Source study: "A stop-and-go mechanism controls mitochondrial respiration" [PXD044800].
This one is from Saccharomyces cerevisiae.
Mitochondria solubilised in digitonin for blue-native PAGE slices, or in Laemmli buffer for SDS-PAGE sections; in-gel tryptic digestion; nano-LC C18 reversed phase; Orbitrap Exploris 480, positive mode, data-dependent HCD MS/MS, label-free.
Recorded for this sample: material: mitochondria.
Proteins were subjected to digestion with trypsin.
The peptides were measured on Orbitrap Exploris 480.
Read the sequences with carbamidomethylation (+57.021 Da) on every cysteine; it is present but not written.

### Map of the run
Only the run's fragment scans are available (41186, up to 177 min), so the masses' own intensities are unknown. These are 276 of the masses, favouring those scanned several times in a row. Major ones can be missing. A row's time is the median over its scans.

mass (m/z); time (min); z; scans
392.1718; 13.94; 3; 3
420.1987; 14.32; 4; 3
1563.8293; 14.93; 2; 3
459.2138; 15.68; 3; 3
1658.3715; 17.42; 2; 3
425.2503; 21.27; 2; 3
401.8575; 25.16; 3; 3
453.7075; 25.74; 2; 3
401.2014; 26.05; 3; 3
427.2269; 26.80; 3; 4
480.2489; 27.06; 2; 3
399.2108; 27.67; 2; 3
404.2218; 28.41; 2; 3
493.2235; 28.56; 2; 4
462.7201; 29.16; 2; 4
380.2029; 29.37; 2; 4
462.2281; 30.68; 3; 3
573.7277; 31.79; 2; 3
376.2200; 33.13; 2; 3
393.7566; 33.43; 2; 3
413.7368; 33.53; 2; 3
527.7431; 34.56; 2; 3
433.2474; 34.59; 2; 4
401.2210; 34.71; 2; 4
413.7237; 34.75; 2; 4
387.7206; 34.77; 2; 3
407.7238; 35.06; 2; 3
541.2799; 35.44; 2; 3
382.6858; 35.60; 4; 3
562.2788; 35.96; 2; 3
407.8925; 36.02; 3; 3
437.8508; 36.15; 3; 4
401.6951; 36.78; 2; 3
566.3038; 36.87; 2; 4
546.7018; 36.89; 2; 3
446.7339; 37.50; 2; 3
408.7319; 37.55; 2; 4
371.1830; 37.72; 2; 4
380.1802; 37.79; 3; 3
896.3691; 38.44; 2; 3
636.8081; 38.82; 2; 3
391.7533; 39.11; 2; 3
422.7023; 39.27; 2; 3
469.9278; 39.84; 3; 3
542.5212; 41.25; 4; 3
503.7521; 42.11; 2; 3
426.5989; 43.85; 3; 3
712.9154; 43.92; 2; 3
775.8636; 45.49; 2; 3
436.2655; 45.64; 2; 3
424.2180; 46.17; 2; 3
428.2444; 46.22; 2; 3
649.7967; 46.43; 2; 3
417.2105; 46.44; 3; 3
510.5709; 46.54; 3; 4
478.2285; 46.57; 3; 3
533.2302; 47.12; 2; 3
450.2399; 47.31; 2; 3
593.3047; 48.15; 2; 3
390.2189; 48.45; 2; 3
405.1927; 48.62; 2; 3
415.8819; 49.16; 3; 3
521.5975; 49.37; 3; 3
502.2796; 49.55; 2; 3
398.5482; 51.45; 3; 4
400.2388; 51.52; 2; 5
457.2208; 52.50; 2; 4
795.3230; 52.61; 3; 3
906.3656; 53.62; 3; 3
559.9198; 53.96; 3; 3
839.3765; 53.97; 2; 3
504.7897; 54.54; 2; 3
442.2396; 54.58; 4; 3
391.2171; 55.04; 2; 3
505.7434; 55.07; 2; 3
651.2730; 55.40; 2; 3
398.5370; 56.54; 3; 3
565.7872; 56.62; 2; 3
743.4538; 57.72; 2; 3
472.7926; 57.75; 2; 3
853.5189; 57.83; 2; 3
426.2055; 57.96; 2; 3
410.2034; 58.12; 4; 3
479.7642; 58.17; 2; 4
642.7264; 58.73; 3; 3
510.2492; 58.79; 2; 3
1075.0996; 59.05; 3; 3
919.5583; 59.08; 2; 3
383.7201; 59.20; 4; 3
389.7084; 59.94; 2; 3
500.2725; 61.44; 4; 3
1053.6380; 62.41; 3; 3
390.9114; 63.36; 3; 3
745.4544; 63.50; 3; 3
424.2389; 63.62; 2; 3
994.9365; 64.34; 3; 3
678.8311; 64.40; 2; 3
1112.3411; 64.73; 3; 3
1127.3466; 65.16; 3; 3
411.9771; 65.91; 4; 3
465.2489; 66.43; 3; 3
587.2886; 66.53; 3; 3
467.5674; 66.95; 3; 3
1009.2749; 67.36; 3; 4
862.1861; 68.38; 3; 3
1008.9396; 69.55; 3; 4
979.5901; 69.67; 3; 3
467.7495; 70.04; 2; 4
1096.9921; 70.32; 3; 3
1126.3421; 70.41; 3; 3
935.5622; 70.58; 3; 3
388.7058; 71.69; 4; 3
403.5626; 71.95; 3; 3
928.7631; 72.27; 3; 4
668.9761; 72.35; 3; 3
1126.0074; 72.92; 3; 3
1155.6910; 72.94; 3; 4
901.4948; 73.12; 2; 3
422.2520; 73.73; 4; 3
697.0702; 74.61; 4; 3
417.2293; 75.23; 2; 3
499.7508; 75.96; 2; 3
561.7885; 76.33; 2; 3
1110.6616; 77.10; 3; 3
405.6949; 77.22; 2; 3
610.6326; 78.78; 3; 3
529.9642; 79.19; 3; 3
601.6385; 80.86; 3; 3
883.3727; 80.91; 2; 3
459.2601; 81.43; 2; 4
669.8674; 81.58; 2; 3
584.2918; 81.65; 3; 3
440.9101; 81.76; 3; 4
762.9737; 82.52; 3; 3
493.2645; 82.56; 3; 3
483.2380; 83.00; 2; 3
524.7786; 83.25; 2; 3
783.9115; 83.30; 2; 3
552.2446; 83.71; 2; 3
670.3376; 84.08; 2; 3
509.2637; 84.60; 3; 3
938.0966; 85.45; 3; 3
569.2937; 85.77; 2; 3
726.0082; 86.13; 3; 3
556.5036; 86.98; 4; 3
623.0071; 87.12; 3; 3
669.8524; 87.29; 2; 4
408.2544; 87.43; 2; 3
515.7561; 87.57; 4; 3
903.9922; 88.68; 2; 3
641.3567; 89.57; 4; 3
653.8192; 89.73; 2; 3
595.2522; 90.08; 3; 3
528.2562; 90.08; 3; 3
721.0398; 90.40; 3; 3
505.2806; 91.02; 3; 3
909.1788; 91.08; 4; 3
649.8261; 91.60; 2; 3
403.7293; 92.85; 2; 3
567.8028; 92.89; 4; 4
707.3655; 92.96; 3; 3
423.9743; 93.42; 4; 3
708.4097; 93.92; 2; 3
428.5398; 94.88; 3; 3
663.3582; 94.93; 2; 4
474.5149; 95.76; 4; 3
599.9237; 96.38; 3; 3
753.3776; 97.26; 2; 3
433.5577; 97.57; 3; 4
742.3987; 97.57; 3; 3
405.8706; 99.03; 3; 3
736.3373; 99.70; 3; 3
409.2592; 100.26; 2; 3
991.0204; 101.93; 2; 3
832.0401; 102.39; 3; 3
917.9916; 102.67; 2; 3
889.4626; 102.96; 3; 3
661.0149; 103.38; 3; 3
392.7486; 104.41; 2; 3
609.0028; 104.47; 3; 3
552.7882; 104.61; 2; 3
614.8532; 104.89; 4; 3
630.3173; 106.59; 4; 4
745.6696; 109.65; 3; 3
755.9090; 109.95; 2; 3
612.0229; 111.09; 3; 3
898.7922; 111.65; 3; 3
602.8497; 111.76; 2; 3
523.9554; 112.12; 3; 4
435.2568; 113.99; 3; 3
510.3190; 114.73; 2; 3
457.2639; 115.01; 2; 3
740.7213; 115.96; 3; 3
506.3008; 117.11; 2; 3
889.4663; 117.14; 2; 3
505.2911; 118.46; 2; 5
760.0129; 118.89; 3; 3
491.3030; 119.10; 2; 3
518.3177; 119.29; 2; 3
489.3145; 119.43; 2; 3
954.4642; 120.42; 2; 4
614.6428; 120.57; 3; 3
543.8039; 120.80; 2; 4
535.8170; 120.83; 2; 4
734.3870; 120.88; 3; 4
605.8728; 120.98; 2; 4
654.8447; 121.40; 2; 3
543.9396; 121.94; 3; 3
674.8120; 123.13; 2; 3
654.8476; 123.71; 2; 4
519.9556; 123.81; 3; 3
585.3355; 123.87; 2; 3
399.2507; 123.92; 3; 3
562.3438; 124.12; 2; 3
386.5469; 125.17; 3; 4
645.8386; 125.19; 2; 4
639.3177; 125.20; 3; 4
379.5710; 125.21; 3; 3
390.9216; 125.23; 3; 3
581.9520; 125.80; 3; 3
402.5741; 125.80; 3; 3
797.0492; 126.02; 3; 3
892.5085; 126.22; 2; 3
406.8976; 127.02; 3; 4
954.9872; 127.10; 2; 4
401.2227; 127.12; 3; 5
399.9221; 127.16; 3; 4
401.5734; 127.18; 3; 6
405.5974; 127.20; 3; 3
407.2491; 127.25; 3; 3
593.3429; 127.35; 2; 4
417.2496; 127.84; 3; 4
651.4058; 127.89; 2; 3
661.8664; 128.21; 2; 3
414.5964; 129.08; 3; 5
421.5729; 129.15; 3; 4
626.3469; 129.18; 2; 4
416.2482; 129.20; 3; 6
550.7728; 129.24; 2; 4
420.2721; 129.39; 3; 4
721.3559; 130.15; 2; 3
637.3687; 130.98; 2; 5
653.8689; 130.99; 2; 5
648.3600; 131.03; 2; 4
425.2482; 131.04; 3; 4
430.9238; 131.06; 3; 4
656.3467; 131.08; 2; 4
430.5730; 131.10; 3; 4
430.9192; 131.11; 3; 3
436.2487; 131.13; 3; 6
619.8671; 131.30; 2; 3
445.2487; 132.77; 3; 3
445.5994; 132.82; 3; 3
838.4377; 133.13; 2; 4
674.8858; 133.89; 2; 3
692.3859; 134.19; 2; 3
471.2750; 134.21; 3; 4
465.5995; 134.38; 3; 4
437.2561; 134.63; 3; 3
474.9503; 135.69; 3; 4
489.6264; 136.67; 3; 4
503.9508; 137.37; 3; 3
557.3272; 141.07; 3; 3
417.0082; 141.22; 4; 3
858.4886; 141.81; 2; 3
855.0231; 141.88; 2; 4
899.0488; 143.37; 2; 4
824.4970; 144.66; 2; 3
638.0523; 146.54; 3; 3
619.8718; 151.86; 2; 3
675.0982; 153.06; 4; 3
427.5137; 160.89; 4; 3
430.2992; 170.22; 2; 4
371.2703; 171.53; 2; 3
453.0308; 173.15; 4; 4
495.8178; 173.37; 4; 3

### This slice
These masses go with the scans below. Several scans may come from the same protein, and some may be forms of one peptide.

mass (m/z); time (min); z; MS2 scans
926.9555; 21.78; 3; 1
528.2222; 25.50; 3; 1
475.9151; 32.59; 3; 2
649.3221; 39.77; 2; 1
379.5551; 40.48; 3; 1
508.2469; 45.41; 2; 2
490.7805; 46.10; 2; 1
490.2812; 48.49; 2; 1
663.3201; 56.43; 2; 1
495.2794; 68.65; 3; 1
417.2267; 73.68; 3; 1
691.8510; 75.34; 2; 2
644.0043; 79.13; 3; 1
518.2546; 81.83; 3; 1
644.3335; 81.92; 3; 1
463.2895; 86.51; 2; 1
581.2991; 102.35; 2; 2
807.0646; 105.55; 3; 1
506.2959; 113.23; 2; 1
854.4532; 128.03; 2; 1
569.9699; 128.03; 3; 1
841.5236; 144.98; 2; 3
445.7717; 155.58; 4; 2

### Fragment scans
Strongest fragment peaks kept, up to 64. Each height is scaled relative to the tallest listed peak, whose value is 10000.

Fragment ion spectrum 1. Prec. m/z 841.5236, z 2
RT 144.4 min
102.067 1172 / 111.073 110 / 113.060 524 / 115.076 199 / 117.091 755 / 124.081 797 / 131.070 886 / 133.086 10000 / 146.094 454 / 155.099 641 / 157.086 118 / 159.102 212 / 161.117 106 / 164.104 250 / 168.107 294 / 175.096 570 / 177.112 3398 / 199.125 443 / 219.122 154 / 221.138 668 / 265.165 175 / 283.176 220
Peaks accounted for: no assignments
Best match: none found

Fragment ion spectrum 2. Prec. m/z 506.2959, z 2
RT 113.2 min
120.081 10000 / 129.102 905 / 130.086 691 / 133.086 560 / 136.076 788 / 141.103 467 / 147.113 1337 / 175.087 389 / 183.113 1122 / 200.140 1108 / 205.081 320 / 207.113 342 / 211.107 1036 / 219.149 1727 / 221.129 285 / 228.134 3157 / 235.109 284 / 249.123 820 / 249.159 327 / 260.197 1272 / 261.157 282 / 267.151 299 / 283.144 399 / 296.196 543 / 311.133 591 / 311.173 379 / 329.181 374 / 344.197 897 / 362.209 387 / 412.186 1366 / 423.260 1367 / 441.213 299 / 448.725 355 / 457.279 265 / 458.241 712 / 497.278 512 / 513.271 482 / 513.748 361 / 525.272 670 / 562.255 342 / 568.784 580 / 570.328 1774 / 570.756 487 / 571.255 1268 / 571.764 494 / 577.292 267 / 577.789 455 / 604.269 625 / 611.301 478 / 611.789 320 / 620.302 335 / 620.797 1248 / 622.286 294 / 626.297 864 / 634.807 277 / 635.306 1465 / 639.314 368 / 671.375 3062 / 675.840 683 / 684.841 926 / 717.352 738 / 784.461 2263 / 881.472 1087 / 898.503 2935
Peaks accounted for: 147.113 [y1], 260.197 [y2], 423.260 [y3], 570.328 [y4], 671.375 [y5], 784.461 [y6], 898.503 [y7], 228.134 [b2], 129.102 [y1-18], 130.086 [y1-17], 881.472 [y7-17], 211.107 [b2-17], 200.140 [a2], 221.129 [int(TF-28)], 249.123 [int(TF)], 311.173 [int(NIT-18)], 329.181 [int(NIT)], 344.197 [int(ITF-18)], 362.209 [int(ITF)], 412.186 [int(TFY)], 525.272 [int(ITFY)], 120.081 [imm F], 136.076 [imm Y]
Best match: INITFYIK - very high, 99%

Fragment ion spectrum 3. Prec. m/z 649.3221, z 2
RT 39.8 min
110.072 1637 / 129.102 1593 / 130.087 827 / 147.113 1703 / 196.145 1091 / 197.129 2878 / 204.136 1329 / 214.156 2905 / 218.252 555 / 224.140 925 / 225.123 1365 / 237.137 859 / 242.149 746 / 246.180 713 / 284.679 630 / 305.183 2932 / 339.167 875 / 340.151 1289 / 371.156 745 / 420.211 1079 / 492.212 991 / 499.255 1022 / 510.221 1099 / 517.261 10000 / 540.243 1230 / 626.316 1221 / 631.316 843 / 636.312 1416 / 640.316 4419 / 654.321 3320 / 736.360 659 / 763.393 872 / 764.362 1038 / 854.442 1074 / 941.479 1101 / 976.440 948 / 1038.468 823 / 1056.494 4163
Peaks accounted for: 147.113 [y1], 204.136 [y2], 305.183 [y3], 420.211 [y4], 517.261 [y5], 654.321 [y6], 854.442 [y8], 941.479 [y9], 1056.494 [y10], 242.149 [b2], 129.102 [y1-18], 130.087 [y1-17], 499.255 [y5-18], 636.312 [y6-18], 736.360 [y7-17], 1038.468 [y10-18], 224.140 [b2-18], 225.123 [b2-17], 339.167 [b3-18], 340.151 [b3-17], 626.316 [b6-18], 764.362 [b7-17], 976.440 [b9-17], 214.156 [a2], 640.316 [p-18^2], 237.137 [int(VH)], 371.156 [int(PDTG)], 110.072 [imm H]
Best match: QLDSTVHPDTGK - very high, 99%

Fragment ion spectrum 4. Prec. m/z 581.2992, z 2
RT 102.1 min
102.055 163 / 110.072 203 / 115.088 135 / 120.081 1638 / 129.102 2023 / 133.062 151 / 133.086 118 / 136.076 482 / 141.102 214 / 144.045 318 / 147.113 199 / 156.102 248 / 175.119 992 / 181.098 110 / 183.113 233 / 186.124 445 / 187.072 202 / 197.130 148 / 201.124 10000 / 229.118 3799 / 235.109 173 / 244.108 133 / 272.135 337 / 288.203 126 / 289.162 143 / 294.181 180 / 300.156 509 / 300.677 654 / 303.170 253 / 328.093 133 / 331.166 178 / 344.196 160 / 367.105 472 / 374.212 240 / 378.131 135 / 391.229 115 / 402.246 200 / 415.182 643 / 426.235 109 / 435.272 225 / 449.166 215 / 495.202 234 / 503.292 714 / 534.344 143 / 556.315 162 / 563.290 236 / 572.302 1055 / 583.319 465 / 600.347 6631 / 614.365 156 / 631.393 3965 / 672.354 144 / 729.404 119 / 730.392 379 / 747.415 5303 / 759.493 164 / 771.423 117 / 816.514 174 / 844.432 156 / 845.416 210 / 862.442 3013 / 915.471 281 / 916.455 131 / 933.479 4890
Peaks accounted for: 175.119 [y1], 289.162 [y2], 402.246 [y3], 503.292 [y4], 600.347 [y5], 300.677 [y5^2], 747.415 [y6], 374.212 [y6^2], 862.442 [y7], 933.479 [y8], 229.118 [b2], 300.156 [b3], 415.182 [b4], 272.135 [y2-17], 583.319 [y5-17], 729.404 [y6-18], 730.392 [y6-17], 844.432 [y7-18], 845.416 [y7-17], 915.471 [y8-18], 916.455 [y8-17], 201.124 [a2], 187.072 [int(AD)], 426.235 [int(PTLN)], 120.081 [imm F]
Best match: DIADFPTLNR - very high, 99%

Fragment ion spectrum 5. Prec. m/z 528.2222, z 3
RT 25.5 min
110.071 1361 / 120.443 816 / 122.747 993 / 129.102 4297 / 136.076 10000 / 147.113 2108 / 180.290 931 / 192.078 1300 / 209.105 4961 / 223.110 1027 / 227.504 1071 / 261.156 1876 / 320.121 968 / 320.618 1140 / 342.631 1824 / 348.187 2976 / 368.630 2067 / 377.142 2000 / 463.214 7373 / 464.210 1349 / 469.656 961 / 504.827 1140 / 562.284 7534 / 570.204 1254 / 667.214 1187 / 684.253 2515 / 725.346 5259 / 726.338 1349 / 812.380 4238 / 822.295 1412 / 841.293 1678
Peaks accounted for: 147.113 [y1], 261.156 [y2], 348.187 [y3], 463.214 [y4], 562.284 [y5], 725.346 [y6], 812.380 [y7], 209.105 [b2], 570.204 [b5], 684.253 [b6], 342.631 [b6^2], 129.102 [y1-18], 223.110 [y4-18^2], 377.142 [b7-18^2], 841.293 [b8-17], 110.071 [imm H], 136.076 [imm Y]
Best match: AHSCNNSSYVDSNK - very high, 99%

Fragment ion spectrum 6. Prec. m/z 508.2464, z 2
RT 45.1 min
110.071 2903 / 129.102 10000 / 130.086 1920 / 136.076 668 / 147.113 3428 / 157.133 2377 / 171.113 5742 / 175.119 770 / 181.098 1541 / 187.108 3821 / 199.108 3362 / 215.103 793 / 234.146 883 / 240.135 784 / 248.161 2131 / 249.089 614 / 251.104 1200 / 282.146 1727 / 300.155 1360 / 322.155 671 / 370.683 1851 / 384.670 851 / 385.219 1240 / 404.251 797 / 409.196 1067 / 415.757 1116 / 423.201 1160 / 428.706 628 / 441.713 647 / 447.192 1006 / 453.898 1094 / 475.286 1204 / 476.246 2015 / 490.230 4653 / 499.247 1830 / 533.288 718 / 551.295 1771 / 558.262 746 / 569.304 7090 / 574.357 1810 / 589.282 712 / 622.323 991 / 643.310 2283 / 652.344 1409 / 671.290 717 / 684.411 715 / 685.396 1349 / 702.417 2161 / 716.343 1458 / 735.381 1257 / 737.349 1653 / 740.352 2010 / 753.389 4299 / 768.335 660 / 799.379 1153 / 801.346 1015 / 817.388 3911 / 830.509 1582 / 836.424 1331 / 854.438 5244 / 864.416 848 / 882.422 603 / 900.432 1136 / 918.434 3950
Peaks accounted for: 147.113 [y1], 248.161 [y2], 385.219 [y3], 569.304 [y5], 716.343 [y6], 817.388 [y7], 409.196 [y7^2], 918.434 [y8], 199.108 [b2], 300.155 [b3], 447.192 [b4], 768.335 [b7], 384.670 [b7^2], 129.102 [y1-18], 130.086 [y1-17], 551.295 [y5-18], 652.344 [y6-64], 753.389 [y7-64], 799.379 [y7-18], 854.438 [y8-64], 900.432 [y8-18], 181.098 [b2-18], 282.146 [b3-18], 171.113 [a2], 476.246 [p-64^2], 499.247 [p-18^2], 249.089 [int(TM[Oxidation])], 423.201 [int(PSHT)], 110.071 [imm H]
Best match: PTTM[Oxidation]PSHTK - very high, 99%

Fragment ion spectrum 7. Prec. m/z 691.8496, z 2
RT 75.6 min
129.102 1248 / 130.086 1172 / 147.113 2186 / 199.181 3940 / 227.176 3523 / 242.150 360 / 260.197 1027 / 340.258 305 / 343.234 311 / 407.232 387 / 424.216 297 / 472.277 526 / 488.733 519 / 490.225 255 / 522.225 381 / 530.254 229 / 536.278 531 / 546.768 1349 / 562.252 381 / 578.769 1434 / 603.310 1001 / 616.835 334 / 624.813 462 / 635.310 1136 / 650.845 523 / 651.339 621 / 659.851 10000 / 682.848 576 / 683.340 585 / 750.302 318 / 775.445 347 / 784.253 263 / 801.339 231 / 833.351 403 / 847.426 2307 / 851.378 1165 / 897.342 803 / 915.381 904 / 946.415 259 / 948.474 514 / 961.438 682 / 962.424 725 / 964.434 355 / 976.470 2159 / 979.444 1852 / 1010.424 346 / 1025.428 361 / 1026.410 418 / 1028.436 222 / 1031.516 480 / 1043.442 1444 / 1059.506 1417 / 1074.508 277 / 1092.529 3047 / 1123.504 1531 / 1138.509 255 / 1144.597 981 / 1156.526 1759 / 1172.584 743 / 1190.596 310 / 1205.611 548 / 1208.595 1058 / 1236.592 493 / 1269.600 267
Peaks accounted for: no assignments
Best match: unknown

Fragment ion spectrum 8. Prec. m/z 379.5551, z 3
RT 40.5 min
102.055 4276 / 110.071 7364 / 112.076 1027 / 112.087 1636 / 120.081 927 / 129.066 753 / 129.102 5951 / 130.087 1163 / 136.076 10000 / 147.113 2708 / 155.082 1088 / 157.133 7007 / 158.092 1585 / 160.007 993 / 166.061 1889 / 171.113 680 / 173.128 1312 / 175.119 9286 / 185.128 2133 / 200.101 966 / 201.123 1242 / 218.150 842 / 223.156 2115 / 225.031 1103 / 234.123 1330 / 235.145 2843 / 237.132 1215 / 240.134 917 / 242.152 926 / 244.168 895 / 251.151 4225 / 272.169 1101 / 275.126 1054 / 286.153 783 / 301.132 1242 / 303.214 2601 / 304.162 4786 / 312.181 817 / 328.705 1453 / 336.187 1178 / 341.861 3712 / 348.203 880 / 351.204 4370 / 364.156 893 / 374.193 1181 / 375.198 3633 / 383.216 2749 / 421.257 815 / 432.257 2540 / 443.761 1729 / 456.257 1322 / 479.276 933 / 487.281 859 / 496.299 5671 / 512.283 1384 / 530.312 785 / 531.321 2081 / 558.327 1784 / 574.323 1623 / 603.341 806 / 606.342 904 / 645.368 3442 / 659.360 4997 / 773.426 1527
Peaks accounted for: 175.119 [y1], 303.214 [y2], 432.257 [y3], 531.321 [y4], 645.368 [y5], 773.426 [y6], 443.761 [y7^2], 512.283 [y8^2], 341.861 [y8^3], 251.151 [b2], 606.342 [b5], 158.092 [y1-17], 223.156 [a2], 102.055 [imm E], 110.071 [imm H], 112.087 [imm R-17]
Best match: LHLQNVEKR - very high, 99%

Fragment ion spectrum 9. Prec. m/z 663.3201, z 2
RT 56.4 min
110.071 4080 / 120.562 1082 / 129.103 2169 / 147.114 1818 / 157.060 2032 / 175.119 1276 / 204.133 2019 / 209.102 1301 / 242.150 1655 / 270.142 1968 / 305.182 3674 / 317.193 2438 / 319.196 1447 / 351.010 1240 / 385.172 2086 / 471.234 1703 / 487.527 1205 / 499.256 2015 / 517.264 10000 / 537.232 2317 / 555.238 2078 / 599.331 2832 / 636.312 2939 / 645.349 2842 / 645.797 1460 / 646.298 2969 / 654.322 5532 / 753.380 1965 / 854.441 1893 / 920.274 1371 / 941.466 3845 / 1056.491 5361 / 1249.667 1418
Against scan 3, the neutral mass is about 28.00 Da heavier. Recurring here: scan 3's y1, y2, y3, y5, y6, y8, y9 and y10. Moved by the same mass: that scan's b2 to 270.142.
Peaks accounted for: 147.114 [y1], 204.133 [y2], 305.182 [y3], 517.264 [y5], 654.322 [y6], 753.380 [y7], 854.441 [y8], 941.466 [y9], 471.234 [y9^2], 1056.491 [y10], 157.060 [b1], 270.142 [b2], 385.172 [b3], 129.103 [y1-18], 499.256 [y5-18], 636.312 [y6-18], 555.238 [b5-18], 242.150 [a2], 110.071 [imm H]
Best match: [Formyl]-QLDSTVHPDTGK - high, 90%

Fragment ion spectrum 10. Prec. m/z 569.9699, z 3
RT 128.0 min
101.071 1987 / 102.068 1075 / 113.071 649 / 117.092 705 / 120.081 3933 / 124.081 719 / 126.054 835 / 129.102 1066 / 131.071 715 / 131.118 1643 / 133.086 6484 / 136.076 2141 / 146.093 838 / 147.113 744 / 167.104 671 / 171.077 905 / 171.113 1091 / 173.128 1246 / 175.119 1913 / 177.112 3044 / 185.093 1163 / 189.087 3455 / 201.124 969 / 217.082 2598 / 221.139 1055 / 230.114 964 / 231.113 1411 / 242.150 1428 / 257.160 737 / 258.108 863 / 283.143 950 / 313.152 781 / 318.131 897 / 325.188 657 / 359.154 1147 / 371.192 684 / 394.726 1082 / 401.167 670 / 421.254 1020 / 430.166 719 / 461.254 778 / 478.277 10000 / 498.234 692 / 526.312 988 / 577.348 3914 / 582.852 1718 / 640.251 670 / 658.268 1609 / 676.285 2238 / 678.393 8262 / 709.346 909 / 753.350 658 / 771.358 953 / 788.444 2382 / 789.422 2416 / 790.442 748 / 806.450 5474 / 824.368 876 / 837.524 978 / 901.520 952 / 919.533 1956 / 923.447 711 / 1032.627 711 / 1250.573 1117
Peaks accounted for: 175.119 [y1], 421.254 [y3], 478.277 [y4], 577.348 [y5], 678.393 [y6], 806.450 [y7], 919.533 [y8], 1032.627 [y9], 217.082 [b2], 318.131 [b3], 676.285 [b6], 257.160 [y2-17], 461.254 [y4-17], 788.444 [y7-18], 789.422 [y7-17], 394.726 [y7-18^2], 901.520 [y8-18], 401.167 [b4-18], 658.268 [b6-18], 771.358 [b7-18], 189.087 [a2], 173.128 [int(TV-28)], 201.124 [int(TV)], 230.114 [int(TQ)], 242.150 [int(LQ)], 258.108 [int(QE)], 359.154 [int(TQE)], 371.192 [int(QEL)], 101.071 [imm Q], 120.081 [imm F]
Best match: SETTQELLQTVGFVR - very high, 99%

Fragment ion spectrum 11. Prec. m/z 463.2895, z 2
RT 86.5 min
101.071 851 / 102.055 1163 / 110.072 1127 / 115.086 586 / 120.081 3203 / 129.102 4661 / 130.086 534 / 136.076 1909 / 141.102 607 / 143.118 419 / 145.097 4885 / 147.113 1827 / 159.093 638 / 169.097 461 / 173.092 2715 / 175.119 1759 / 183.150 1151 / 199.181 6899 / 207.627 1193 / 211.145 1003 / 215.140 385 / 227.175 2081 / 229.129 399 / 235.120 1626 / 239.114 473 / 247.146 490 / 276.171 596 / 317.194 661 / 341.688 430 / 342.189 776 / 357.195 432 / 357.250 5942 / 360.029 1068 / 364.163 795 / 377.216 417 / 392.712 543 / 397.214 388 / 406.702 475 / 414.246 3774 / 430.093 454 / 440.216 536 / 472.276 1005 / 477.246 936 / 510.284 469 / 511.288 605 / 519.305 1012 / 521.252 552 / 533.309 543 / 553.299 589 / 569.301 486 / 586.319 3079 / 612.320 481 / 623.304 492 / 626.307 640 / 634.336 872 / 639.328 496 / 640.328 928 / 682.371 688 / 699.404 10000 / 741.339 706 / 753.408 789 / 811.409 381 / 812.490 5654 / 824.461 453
Peaks accounted for: 147.113 [y1], 357.250 [y3], 472.276 [y4], 586.319 [y5], 699.404 [y6], 812.490 [y7], 227.175 [b2], 129.102 [y1-18], 130.086 [y1-17], 682.371 [y6-17], 341.688 [y6-17^2], 199.181 [a2], 183.150 [int(PI-28)], 211.145 [int(PI)], 440.216 [int(INDP)]
Best match: ILINDPIK - low, 50% / ILINDPLK - low, 50%
These differ only by I and L, which have the same mass.

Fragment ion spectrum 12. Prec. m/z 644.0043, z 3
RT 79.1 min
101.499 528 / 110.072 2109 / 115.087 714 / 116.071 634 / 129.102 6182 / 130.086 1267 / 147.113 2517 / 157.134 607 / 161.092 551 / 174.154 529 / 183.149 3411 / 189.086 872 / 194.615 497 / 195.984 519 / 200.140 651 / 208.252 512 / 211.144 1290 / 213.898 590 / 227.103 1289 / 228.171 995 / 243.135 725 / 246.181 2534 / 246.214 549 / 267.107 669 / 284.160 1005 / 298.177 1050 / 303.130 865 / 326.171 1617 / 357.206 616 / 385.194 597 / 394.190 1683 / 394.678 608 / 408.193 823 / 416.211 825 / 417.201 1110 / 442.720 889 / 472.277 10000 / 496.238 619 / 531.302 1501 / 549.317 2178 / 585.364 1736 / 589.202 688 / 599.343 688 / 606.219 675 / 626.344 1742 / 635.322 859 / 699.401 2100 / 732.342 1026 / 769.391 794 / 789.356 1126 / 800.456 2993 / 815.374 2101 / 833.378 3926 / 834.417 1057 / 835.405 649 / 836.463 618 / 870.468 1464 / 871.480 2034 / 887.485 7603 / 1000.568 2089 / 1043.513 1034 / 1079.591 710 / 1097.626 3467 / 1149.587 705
Peaks accounted for: 147.113 [y1], 246.181 [y2], 472.277 [y4], 585.364 [y5], 699.401 [y6], 800.456 [y7], 887.485 [y8], 1000.568 [y9], 1097.626 [y10], 549.317 [y10^2], 228.171 [b2], 732.342 [b7], 833.378 [b8], 417.201 [b8^2], 1043.513 [b10], 129.102 [y1-18], 130.086 [y1-17], 870.468 [y8-17], 1079.591 [y10-18], 211.144 [b2-17], 326.171 [b3-17], 815.374 [b8-18], 408.193 [b8-18^2], 769.391 [b15-18^2], 834.417 [b16-17^2], 161.092 [int(ST-28)], 189.086 [int(ST)], 227.103 [int(PE)], 298.177 [int(PLS)], 303.130 [int(STN)], 416.211 [int(LSTN)]
Best match: VKDAM[Oxidation]NGTPLSTNIPEVK - very high, 99%

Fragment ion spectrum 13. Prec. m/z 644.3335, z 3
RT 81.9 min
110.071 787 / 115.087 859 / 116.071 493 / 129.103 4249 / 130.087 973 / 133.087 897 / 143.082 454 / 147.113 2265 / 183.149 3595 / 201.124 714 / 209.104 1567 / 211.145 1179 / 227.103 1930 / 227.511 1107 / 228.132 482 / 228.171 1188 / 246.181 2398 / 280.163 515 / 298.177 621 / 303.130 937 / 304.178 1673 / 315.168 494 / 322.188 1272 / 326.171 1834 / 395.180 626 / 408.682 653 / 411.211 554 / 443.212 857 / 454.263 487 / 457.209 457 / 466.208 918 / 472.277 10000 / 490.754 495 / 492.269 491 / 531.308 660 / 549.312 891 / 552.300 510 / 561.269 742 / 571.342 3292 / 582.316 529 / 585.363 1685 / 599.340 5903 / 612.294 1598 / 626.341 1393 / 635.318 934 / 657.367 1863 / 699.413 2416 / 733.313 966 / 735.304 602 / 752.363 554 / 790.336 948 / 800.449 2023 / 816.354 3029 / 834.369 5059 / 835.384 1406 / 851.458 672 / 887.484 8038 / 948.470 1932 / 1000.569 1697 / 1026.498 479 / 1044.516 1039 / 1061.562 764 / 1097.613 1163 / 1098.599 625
Relative to scan 12, the neutral mass is about 0.99 Da heavier. The peaks in common include that scan's y4, y5, y6, y7, y8, y9, y10 and y10^2. Moved by the same mass: scan 12's b7 to 733.313, b8 to 834.369, b10 to 1044.516.
Peaks accounted for: 147.113 [y1], 246.181 [y2], 472.277 [y4], 585.363 [y5], 699.413 [y6], 800.449 [y7], 887.484 [y8], 1000.569 [y9], 1097.613 [y10], 549.312 [y10^2], 228.171 [b2], 561.269 [b5], 733.313 [b7], 834.369 [b8], 466.208 [b9^2], 1044.516 [b10], 129.103 [y1-18], 130.087 [y1-17], 454.263 [y4-18], 228.132 [y4-17^2], 492.269 [y9-17^2], 211.145 [b2-17], 326.171 [b3-17], 816.354 [b8-18], 408.682 [b8-18^2], 457.209 [b9-18^2], 1026.498 [b10-18], 201.124 [int(LS)], 227.103 [int(PE)], 280.163 [int(PLS-18)], 298.177 [int(PLS)], 303.130 [int(STN)], 315.168 [int(KDA)]
Best match: VKDAM[Oxidation]N[Deamidated]GTPLSTNIPEVK - high, 95%

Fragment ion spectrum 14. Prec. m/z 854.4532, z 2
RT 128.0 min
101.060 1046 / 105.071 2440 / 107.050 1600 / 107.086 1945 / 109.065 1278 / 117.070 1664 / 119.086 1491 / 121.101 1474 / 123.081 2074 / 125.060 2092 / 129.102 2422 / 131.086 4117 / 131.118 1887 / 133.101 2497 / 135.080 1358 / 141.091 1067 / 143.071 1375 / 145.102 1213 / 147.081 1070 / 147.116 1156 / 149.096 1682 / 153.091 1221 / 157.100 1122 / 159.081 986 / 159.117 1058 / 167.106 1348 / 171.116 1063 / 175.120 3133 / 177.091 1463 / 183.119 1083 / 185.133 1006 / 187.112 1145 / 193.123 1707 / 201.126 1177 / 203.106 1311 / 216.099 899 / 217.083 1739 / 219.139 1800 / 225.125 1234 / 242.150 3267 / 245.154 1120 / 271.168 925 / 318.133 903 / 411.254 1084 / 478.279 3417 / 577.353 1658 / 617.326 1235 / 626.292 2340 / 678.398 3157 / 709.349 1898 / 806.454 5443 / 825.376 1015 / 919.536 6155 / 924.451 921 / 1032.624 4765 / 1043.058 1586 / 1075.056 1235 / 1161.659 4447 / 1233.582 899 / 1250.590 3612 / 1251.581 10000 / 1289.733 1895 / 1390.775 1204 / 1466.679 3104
The same neutral mass as scan 10, in a different charge state and at about the same time. The peaks in common include that scan's b3, y1, y4, y5, y6, y7, y8 and y9.
Peaks accounted for: 175.120 [y1], 478.279 [y4], 577.353 [y5], 678.398 [y6], 806.454 [y7], 919.536 [y8], 1032.624 [y9], 1161.659 [y10], 1289.733 [y11], 1390.775 [y12], 217.083 [b2], 318.133 [b3]
Best match: SETTQELLQTVGFVR - very high, 99%

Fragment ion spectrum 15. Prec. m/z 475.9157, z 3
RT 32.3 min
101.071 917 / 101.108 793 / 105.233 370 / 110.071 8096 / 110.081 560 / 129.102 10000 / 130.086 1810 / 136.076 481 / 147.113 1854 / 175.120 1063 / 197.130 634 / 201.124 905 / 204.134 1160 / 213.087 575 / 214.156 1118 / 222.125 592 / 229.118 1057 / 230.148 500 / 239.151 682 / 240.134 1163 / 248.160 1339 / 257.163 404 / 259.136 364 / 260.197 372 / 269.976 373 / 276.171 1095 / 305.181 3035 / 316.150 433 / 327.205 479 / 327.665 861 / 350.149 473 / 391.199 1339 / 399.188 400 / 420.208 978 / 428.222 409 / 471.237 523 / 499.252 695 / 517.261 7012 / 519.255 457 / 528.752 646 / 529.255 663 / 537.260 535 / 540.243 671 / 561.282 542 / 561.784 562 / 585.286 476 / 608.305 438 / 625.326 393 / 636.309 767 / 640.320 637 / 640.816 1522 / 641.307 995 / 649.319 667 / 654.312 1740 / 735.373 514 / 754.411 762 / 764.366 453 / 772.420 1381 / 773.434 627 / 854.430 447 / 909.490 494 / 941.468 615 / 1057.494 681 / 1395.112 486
Against scan 3, this peptide measures about 128.10 Da heavier. Shared peaks include scan 3's y1, y2, y3, y4, y5, y6, y8 and y9.
Peaks accounted for: 147.113 [y1], 204.134 [y2], 305.181 [y3], 420.208 [y4], 517.261 [y5], 259.136 [y5^2], 654.312 [y6], 327.665 [y6^2], 854.430 [y8], 941.468 [y9], 471.237 [y9^2], 528.752 [y10^2], 585.286 [y11^2], 649.319 [y12^2], 257.163 [b2], 772.420 [b7], 909.490 [b8], 561.282 [b10^2], 640.320 [b12^2], 129.102 [y1-18], 130.086 [y1-17], 499.252 [y5-18], 636.309 [y6-18], 735.373 [y7-18], 640.816 [y12-17^2], 239.151 [b2-18], 240.134 [b2-17], 754.411 [b7-18], 101.108 [a1], 201.124 [int(TV)], 213.087 [int(PD)], 229.118 [int(LD)], 316.150 [int(LDS)], 101.071 [imm Q], 110.071 [imm H], 529.255 [y10^2 M+1], 561.784 [b10^2 M+1]
Best match: KQLDSTVHPDTGK - very high, 99%

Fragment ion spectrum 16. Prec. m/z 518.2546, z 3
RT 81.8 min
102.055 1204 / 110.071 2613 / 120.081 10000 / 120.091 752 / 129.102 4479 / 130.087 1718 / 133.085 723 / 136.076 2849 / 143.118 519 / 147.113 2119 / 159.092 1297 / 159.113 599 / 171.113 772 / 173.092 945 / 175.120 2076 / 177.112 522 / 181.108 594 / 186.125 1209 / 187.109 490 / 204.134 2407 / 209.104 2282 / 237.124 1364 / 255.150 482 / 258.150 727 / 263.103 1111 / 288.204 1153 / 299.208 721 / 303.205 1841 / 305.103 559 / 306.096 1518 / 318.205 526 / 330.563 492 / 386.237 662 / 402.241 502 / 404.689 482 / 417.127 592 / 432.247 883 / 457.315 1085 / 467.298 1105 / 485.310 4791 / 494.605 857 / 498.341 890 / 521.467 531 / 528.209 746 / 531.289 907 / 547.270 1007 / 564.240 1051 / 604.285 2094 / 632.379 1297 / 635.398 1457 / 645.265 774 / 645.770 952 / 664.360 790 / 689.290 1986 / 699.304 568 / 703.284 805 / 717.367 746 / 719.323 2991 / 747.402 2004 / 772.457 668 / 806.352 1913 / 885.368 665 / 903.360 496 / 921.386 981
Peaks accounted for: 147.113 [y1], 204.134 [y2], 303.205 [y3], 432.247 [y4], 547.270 [y5], 719.323 [y7], 806.352 [y8], 921.386 [y9], 186.125 [b2], 299.208 [b3], 386.237 [b4], 485.310 [b5], 632.379 [b6], 747.402 [b7], 129.102 [y1-18], 130.087 [y1-17], 187.109 [y2-17], 903.360 [y9-18], 467.298 [b5-18], 457.315 [a5], 143.118 [int(GI-28)], 171.113 [int(GI)], 263.103 [int(FD)], 417.127 [int(N[Deamidated]GDE)], 102.055 [imm E], 120.081 [imm F]
Best match: KGISVFDSN[Deamidated]GDEVGK - very high, 99%

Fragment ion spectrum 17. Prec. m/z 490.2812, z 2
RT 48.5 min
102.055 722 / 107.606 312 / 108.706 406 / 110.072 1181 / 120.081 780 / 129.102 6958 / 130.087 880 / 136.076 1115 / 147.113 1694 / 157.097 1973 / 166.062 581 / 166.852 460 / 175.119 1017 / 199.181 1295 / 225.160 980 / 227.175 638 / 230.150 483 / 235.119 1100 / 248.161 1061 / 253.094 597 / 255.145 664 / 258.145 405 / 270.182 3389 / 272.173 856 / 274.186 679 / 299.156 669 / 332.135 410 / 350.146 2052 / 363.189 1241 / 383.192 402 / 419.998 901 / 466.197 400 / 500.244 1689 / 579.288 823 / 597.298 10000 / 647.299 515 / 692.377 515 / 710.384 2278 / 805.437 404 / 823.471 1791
Peaks accounted for: 147.113 [y1], 248.161 [y2], 363.189 [y3], 500.244 [y4], 597.298 [y5], 299.156 [y5^2], 710.384 [y6], 823.471 [y7], 157.097 [b2], 270.182 [b3], 130.087 [y1-17], 230.150 [y2-18], 579.288 [y5-18], 692.377 [y6-18], 129.102 [a2], 199.181 [int(IL-28)], 227.175 [int(IL)], 235.119 [int(PH)], 253.094 [int(HD)], 350.146 [int(PHD)], 110.072 [imm H]
Best match: GVILPHDTK - very high, 99%

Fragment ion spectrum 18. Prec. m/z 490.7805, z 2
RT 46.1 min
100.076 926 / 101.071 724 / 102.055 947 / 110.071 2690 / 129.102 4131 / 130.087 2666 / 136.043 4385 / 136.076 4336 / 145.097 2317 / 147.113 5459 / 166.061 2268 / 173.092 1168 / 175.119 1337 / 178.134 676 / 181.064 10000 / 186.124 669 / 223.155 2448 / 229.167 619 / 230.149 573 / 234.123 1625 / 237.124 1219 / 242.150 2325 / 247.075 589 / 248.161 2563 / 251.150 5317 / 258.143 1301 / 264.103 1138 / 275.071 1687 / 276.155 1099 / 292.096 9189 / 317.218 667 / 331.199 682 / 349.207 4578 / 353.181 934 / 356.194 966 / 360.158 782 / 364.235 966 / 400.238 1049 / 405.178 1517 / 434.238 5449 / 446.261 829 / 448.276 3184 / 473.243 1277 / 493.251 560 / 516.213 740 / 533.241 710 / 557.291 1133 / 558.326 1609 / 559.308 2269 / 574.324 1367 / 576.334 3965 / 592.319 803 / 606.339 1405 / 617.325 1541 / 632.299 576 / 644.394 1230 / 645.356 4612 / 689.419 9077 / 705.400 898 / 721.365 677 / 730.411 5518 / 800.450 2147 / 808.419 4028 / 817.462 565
Relative to scan 8, the neutral mass is about 156.10 Da lighter. Recurring here: that scan's b2 and b5. Moved by the same mass, divided by the ion's charge: scan 8's y2 to 147.113 (y1 here), y3 to 276.155 (y2 here), y6 to 617.325 (y5 here), y8^2 to 434.238 (y7^2 here).
Peaks accounted for: 147.113 [y1], 276.155 [y2], 617.325 [y5], 730.411 [y6], 434.238 [y7^2], 251.150 [b2], 364.235 [b3], 606.339 [b5], 705.400 [b6], 129.102 [y1-18], 130.087 [y1-17], 258.143 [y2-18], 223.155 [a2], 356.194 [int(LQN)], 493.251 [int(HLQN)], 101.071 [imm Q], 102.055 [imm E], 110.071 [imm H]
Best match: LHLQNVEK - very high, 99%

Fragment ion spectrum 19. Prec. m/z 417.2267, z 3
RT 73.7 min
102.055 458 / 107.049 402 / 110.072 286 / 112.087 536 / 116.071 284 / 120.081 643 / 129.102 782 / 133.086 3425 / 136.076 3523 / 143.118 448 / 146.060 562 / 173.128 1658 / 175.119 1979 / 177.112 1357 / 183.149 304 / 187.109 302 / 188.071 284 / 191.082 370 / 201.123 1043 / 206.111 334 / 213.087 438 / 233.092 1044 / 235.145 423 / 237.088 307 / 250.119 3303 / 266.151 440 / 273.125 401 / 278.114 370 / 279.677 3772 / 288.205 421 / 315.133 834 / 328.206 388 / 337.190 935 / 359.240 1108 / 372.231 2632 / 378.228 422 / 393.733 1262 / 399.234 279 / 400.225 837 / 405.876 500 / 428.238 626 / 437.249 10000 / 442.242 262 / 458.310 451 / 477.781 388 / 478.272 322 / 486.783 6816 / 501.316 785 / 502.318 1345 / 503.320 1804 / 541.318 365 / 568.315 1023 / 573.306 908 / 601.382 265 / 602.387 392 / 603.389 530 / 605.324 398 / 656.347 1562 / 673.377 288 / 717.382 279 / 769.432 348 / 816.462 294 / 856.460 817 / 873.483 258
Peaks accounted for: 175.119 [y1], 279.677 [y4^2], 673.377 [y5], 337.190 [y5^2], 393.733 [y6^2], 873.483 [y7], 437.249 [y7^2], 486.783 [y8^2], 568.315 [y9^2], 278.114 [b2], 428.238 [y3-17], 541.318 [y4-17], 656.347 [y5-17], 769.432 [y6-17], 856.460 [y7-17], 477.781 [y8-18^2], 478.272 [y8-17^2], 250.119 [a2], 173.128 [int(SI-28)], 187.109 [int(VS)], 201.123 [int(SI)], 112.087 [imm R-17], 136.076 [imm Y]
Best match: NYVSIDINRR - very high, 99%

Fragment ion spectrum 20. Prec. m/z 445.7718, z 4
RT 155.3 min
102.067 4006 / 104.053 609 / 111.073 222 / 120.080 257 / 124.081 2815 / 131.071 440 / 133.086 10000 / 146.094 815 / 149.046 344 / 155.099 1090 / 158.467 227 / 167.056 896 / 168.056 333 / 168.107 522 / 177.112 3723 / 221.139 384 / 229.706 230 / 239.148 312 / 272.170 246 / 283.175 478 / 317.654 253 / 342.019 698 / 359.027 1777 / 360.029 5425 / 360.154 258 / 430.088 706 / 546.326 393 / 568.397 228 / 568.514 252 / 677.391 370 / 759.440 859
Peaks accounted for: no assignments
Best match: no reliable match

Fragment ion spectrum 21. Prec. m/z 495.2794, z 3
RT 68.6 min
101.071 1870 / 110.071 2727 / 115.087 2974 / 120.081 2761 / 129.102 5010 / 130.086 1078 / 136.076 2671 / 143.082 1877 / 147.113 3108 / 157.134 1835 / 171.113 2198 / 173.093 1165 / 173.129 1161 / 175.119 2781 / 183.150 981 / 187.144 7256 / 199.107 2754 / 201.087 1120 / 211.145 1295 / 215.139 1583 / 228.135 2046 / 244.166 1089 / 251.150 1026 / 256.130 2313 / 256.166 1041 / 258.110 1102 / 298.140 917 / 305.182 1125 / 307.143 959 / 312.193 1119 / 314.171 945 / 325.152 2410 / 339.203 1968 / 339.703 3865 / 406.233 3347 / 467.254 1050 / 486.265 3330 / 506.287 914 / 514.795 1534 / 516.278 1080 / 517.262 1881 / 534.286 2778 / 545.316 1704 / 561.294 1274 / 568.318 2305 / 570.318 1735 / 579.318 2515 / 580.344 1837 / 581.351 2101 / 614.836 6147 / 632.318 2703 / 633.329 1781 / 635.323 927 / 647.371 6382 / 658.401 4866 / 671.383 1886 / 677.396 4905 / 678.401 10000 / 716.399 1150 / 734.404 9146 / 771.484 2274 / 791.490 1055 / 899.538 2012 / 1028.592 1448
Peaks accounted for: 175.119 [y1], 545.316 [y4], 658.401 [y5], 771.484 [y6], 899.538 [y7], 1028.592 [y8], 514.795 [y8^2], 579.318 [y9^2], 614.836 [y10^2], 671.383 [y11^2], 143.082 [b2], 256.166 [b3], 506.287 [y8-17^2], 570.318 [y9-18^2], 115.087 [a2], 314.171 [int(IAE)], 101.071 [imm Q]
Best match: AAIAEEQILNKQR - very high, 99%

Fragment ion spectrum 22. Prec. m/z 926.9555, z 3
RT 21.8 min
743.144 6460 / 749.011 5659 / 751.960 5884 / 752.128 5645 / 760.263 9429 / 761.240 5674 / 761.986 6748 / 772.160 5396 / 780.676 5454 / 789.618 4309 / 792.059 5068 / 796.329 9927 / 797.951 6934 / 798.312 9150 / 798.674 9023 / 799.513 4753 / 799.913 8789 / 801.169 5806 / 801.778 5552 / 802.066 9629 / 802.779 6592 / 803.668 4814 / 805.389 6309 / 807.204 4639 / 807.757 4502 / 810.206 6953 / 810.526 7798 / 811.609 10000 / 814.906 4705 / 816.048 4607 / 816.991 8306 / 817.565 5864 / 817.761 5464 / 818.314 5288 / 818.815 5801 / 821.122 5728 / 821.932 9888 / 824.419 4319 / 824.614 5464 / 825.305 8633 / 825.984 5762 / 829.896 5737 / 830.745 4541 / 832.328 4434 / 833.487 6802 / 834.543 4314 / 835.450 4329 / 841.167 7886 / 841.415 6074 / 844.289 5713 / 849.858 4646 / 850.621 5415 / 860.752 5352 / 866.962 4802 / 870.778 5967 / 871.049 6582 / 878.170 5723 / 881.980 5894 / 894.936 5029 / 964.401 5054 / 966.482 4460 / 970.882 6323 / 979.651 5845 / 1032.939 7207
Peaks accounted for: no assignments
Best match: unknown

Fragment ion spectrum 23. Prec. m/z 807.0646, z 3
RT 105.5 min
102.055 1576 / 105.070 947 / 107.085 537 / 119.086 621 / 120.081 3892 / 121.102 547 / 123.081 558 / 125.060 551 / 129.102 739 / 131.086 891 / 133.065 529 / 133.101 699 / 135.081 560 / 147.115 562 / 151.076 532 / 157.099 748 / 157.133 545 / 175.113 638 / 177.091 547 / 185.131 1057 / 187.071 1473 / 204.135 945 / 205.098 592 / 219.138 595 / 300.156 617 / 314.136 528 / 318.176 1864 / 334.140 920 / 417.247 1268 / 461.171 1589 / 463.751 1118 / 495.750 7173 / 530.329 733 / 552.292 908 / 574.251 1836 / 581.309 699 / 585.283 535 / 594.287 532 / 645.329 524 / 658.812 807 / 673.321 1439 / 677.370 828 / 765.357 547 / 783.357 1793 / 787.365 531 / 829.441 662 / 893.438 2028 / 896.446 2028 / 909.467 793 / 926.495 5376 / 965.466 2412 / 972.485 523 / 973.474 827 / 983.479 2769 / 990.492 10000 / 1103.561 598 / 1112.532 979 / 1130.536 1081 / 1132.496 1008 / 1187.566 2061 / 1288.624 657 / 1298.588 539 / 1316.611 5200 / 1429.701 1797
Peaks accounted for: 147.115 [y1], 204.135 [y2], 318.176 [y3], 417.247 [y4], 530.329 [y5], 677.370 [y6], 893.438 [y8], 990.492 [y9], 495.750 [y9^2], 1103.561 [y10], 552.292 [y10^2], 645.329 [y12^2], 185.131 [b2], 581.309 [b6], 783.357 [b8], 896.446 [b9], 983.479 [b10], 1130.536 [b11], 1187.566 [b12], 594.287 [b12^2], 1316.611 [b13], 658.812 [b13^2], 1429.701 [b14], 129.102 [y1-18], 829.441 [y8-64], 926.495 [y9-64], 972.485 [y9-18], 973.474 [y9-17], 463.751 [y9-64^2], 765.357 [b8-18], 965.466 [b10-18], 1112.532 [b11-18], 585.283 [b12-18^2], 1298.588 [b13-18], 157.133 [a2], 1288.624 [a13], 187.071 [int(GE)], 205.098 [int(FG)], 300.156 [int(GEL)], 314.136 [int(PSE)], 334.140 [int(FGE)], 461.171 [int(PSEM[Oxidation])], 574.251 [int(PSEM[Oxidation]I)], 673.321 [int(PSEM[Oxidation]IV)], 102.055 [imm E], 120.081 [imm F]
Best match: IATGTHSDLSFGELPSEM[Oxidation]IVNGK - very high, 99%

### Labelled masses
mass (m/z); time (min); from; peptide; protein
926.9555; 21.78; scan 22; unlabelled; -
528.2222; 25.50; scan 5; AHSCNNSSYVDSNK; NCE102
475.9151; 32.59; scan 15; KQLDSTVHPDTGK; FSF1
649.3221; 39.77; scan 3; QLDSTVHPDTGK; FSF1
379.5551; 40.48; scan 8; LHLQNVEKR; MGR1
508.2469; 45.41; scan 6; PTTM[Oxidation]PSHTK; MGR1
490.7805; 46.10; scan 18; LHLQNVEK; MGR1
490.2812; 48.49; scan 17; GVILPHDTK; MGR1
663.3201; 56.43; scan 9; [Formyl]-QLDSTVHPDTGK; FSF1
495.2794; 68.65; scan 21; AAIAEEQILNKQR; SDH3
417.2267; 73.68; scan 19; NYVSIDINRR; YNL247W
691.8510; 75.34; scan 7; unlabelled; -
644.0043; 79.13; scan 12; VKDAM[Oxidation]NGTPLSTNIPEVK; MGR1
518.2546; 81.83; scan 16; KGISVFDSN[Deamidated]GDEVGK; FSF1
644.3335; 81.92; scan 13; VKDAM[Oxidation]N[Deamidated]GTPLSTNIPEVK; MGR1
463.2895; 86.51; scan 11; ILINDPIK (I or L uncertain); AIM34 (or a close relative)
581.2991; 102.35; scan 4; DIADFPTLNR; MGR1
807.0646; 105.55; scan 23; IATGTHSDLSFGELPSEM[Oxidation]IVNGK; MGR1
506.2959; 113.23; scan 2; INITFYIK; COA1
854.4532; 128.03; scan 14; SETTQELLQTVGFVR; AIM10
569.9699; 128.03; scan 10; SETTQELLQTVGFVR; AIM10
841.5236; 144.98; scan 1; unlabelled; -
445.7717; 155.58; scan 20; unlabelled; -

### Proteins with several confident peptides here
- Scans 3, 9, 15 and 16: 3 peptides of Sideroflexin FSF1 (FSF1, Q12029). These scans cover residues 71-83 and 208-222 of its 327 residues.
- Scans 4, 6, 8, 12, 13, 17, 18 and 23: 7 peptides of Mitochondrial inner membrane i-AAA protease supercomplex subunit MGR1 (MGR1, P25573). These scans cover residues 87-109, 115-124, 211-228, 312-320, 346-354 and 386-394 of its 417 residues.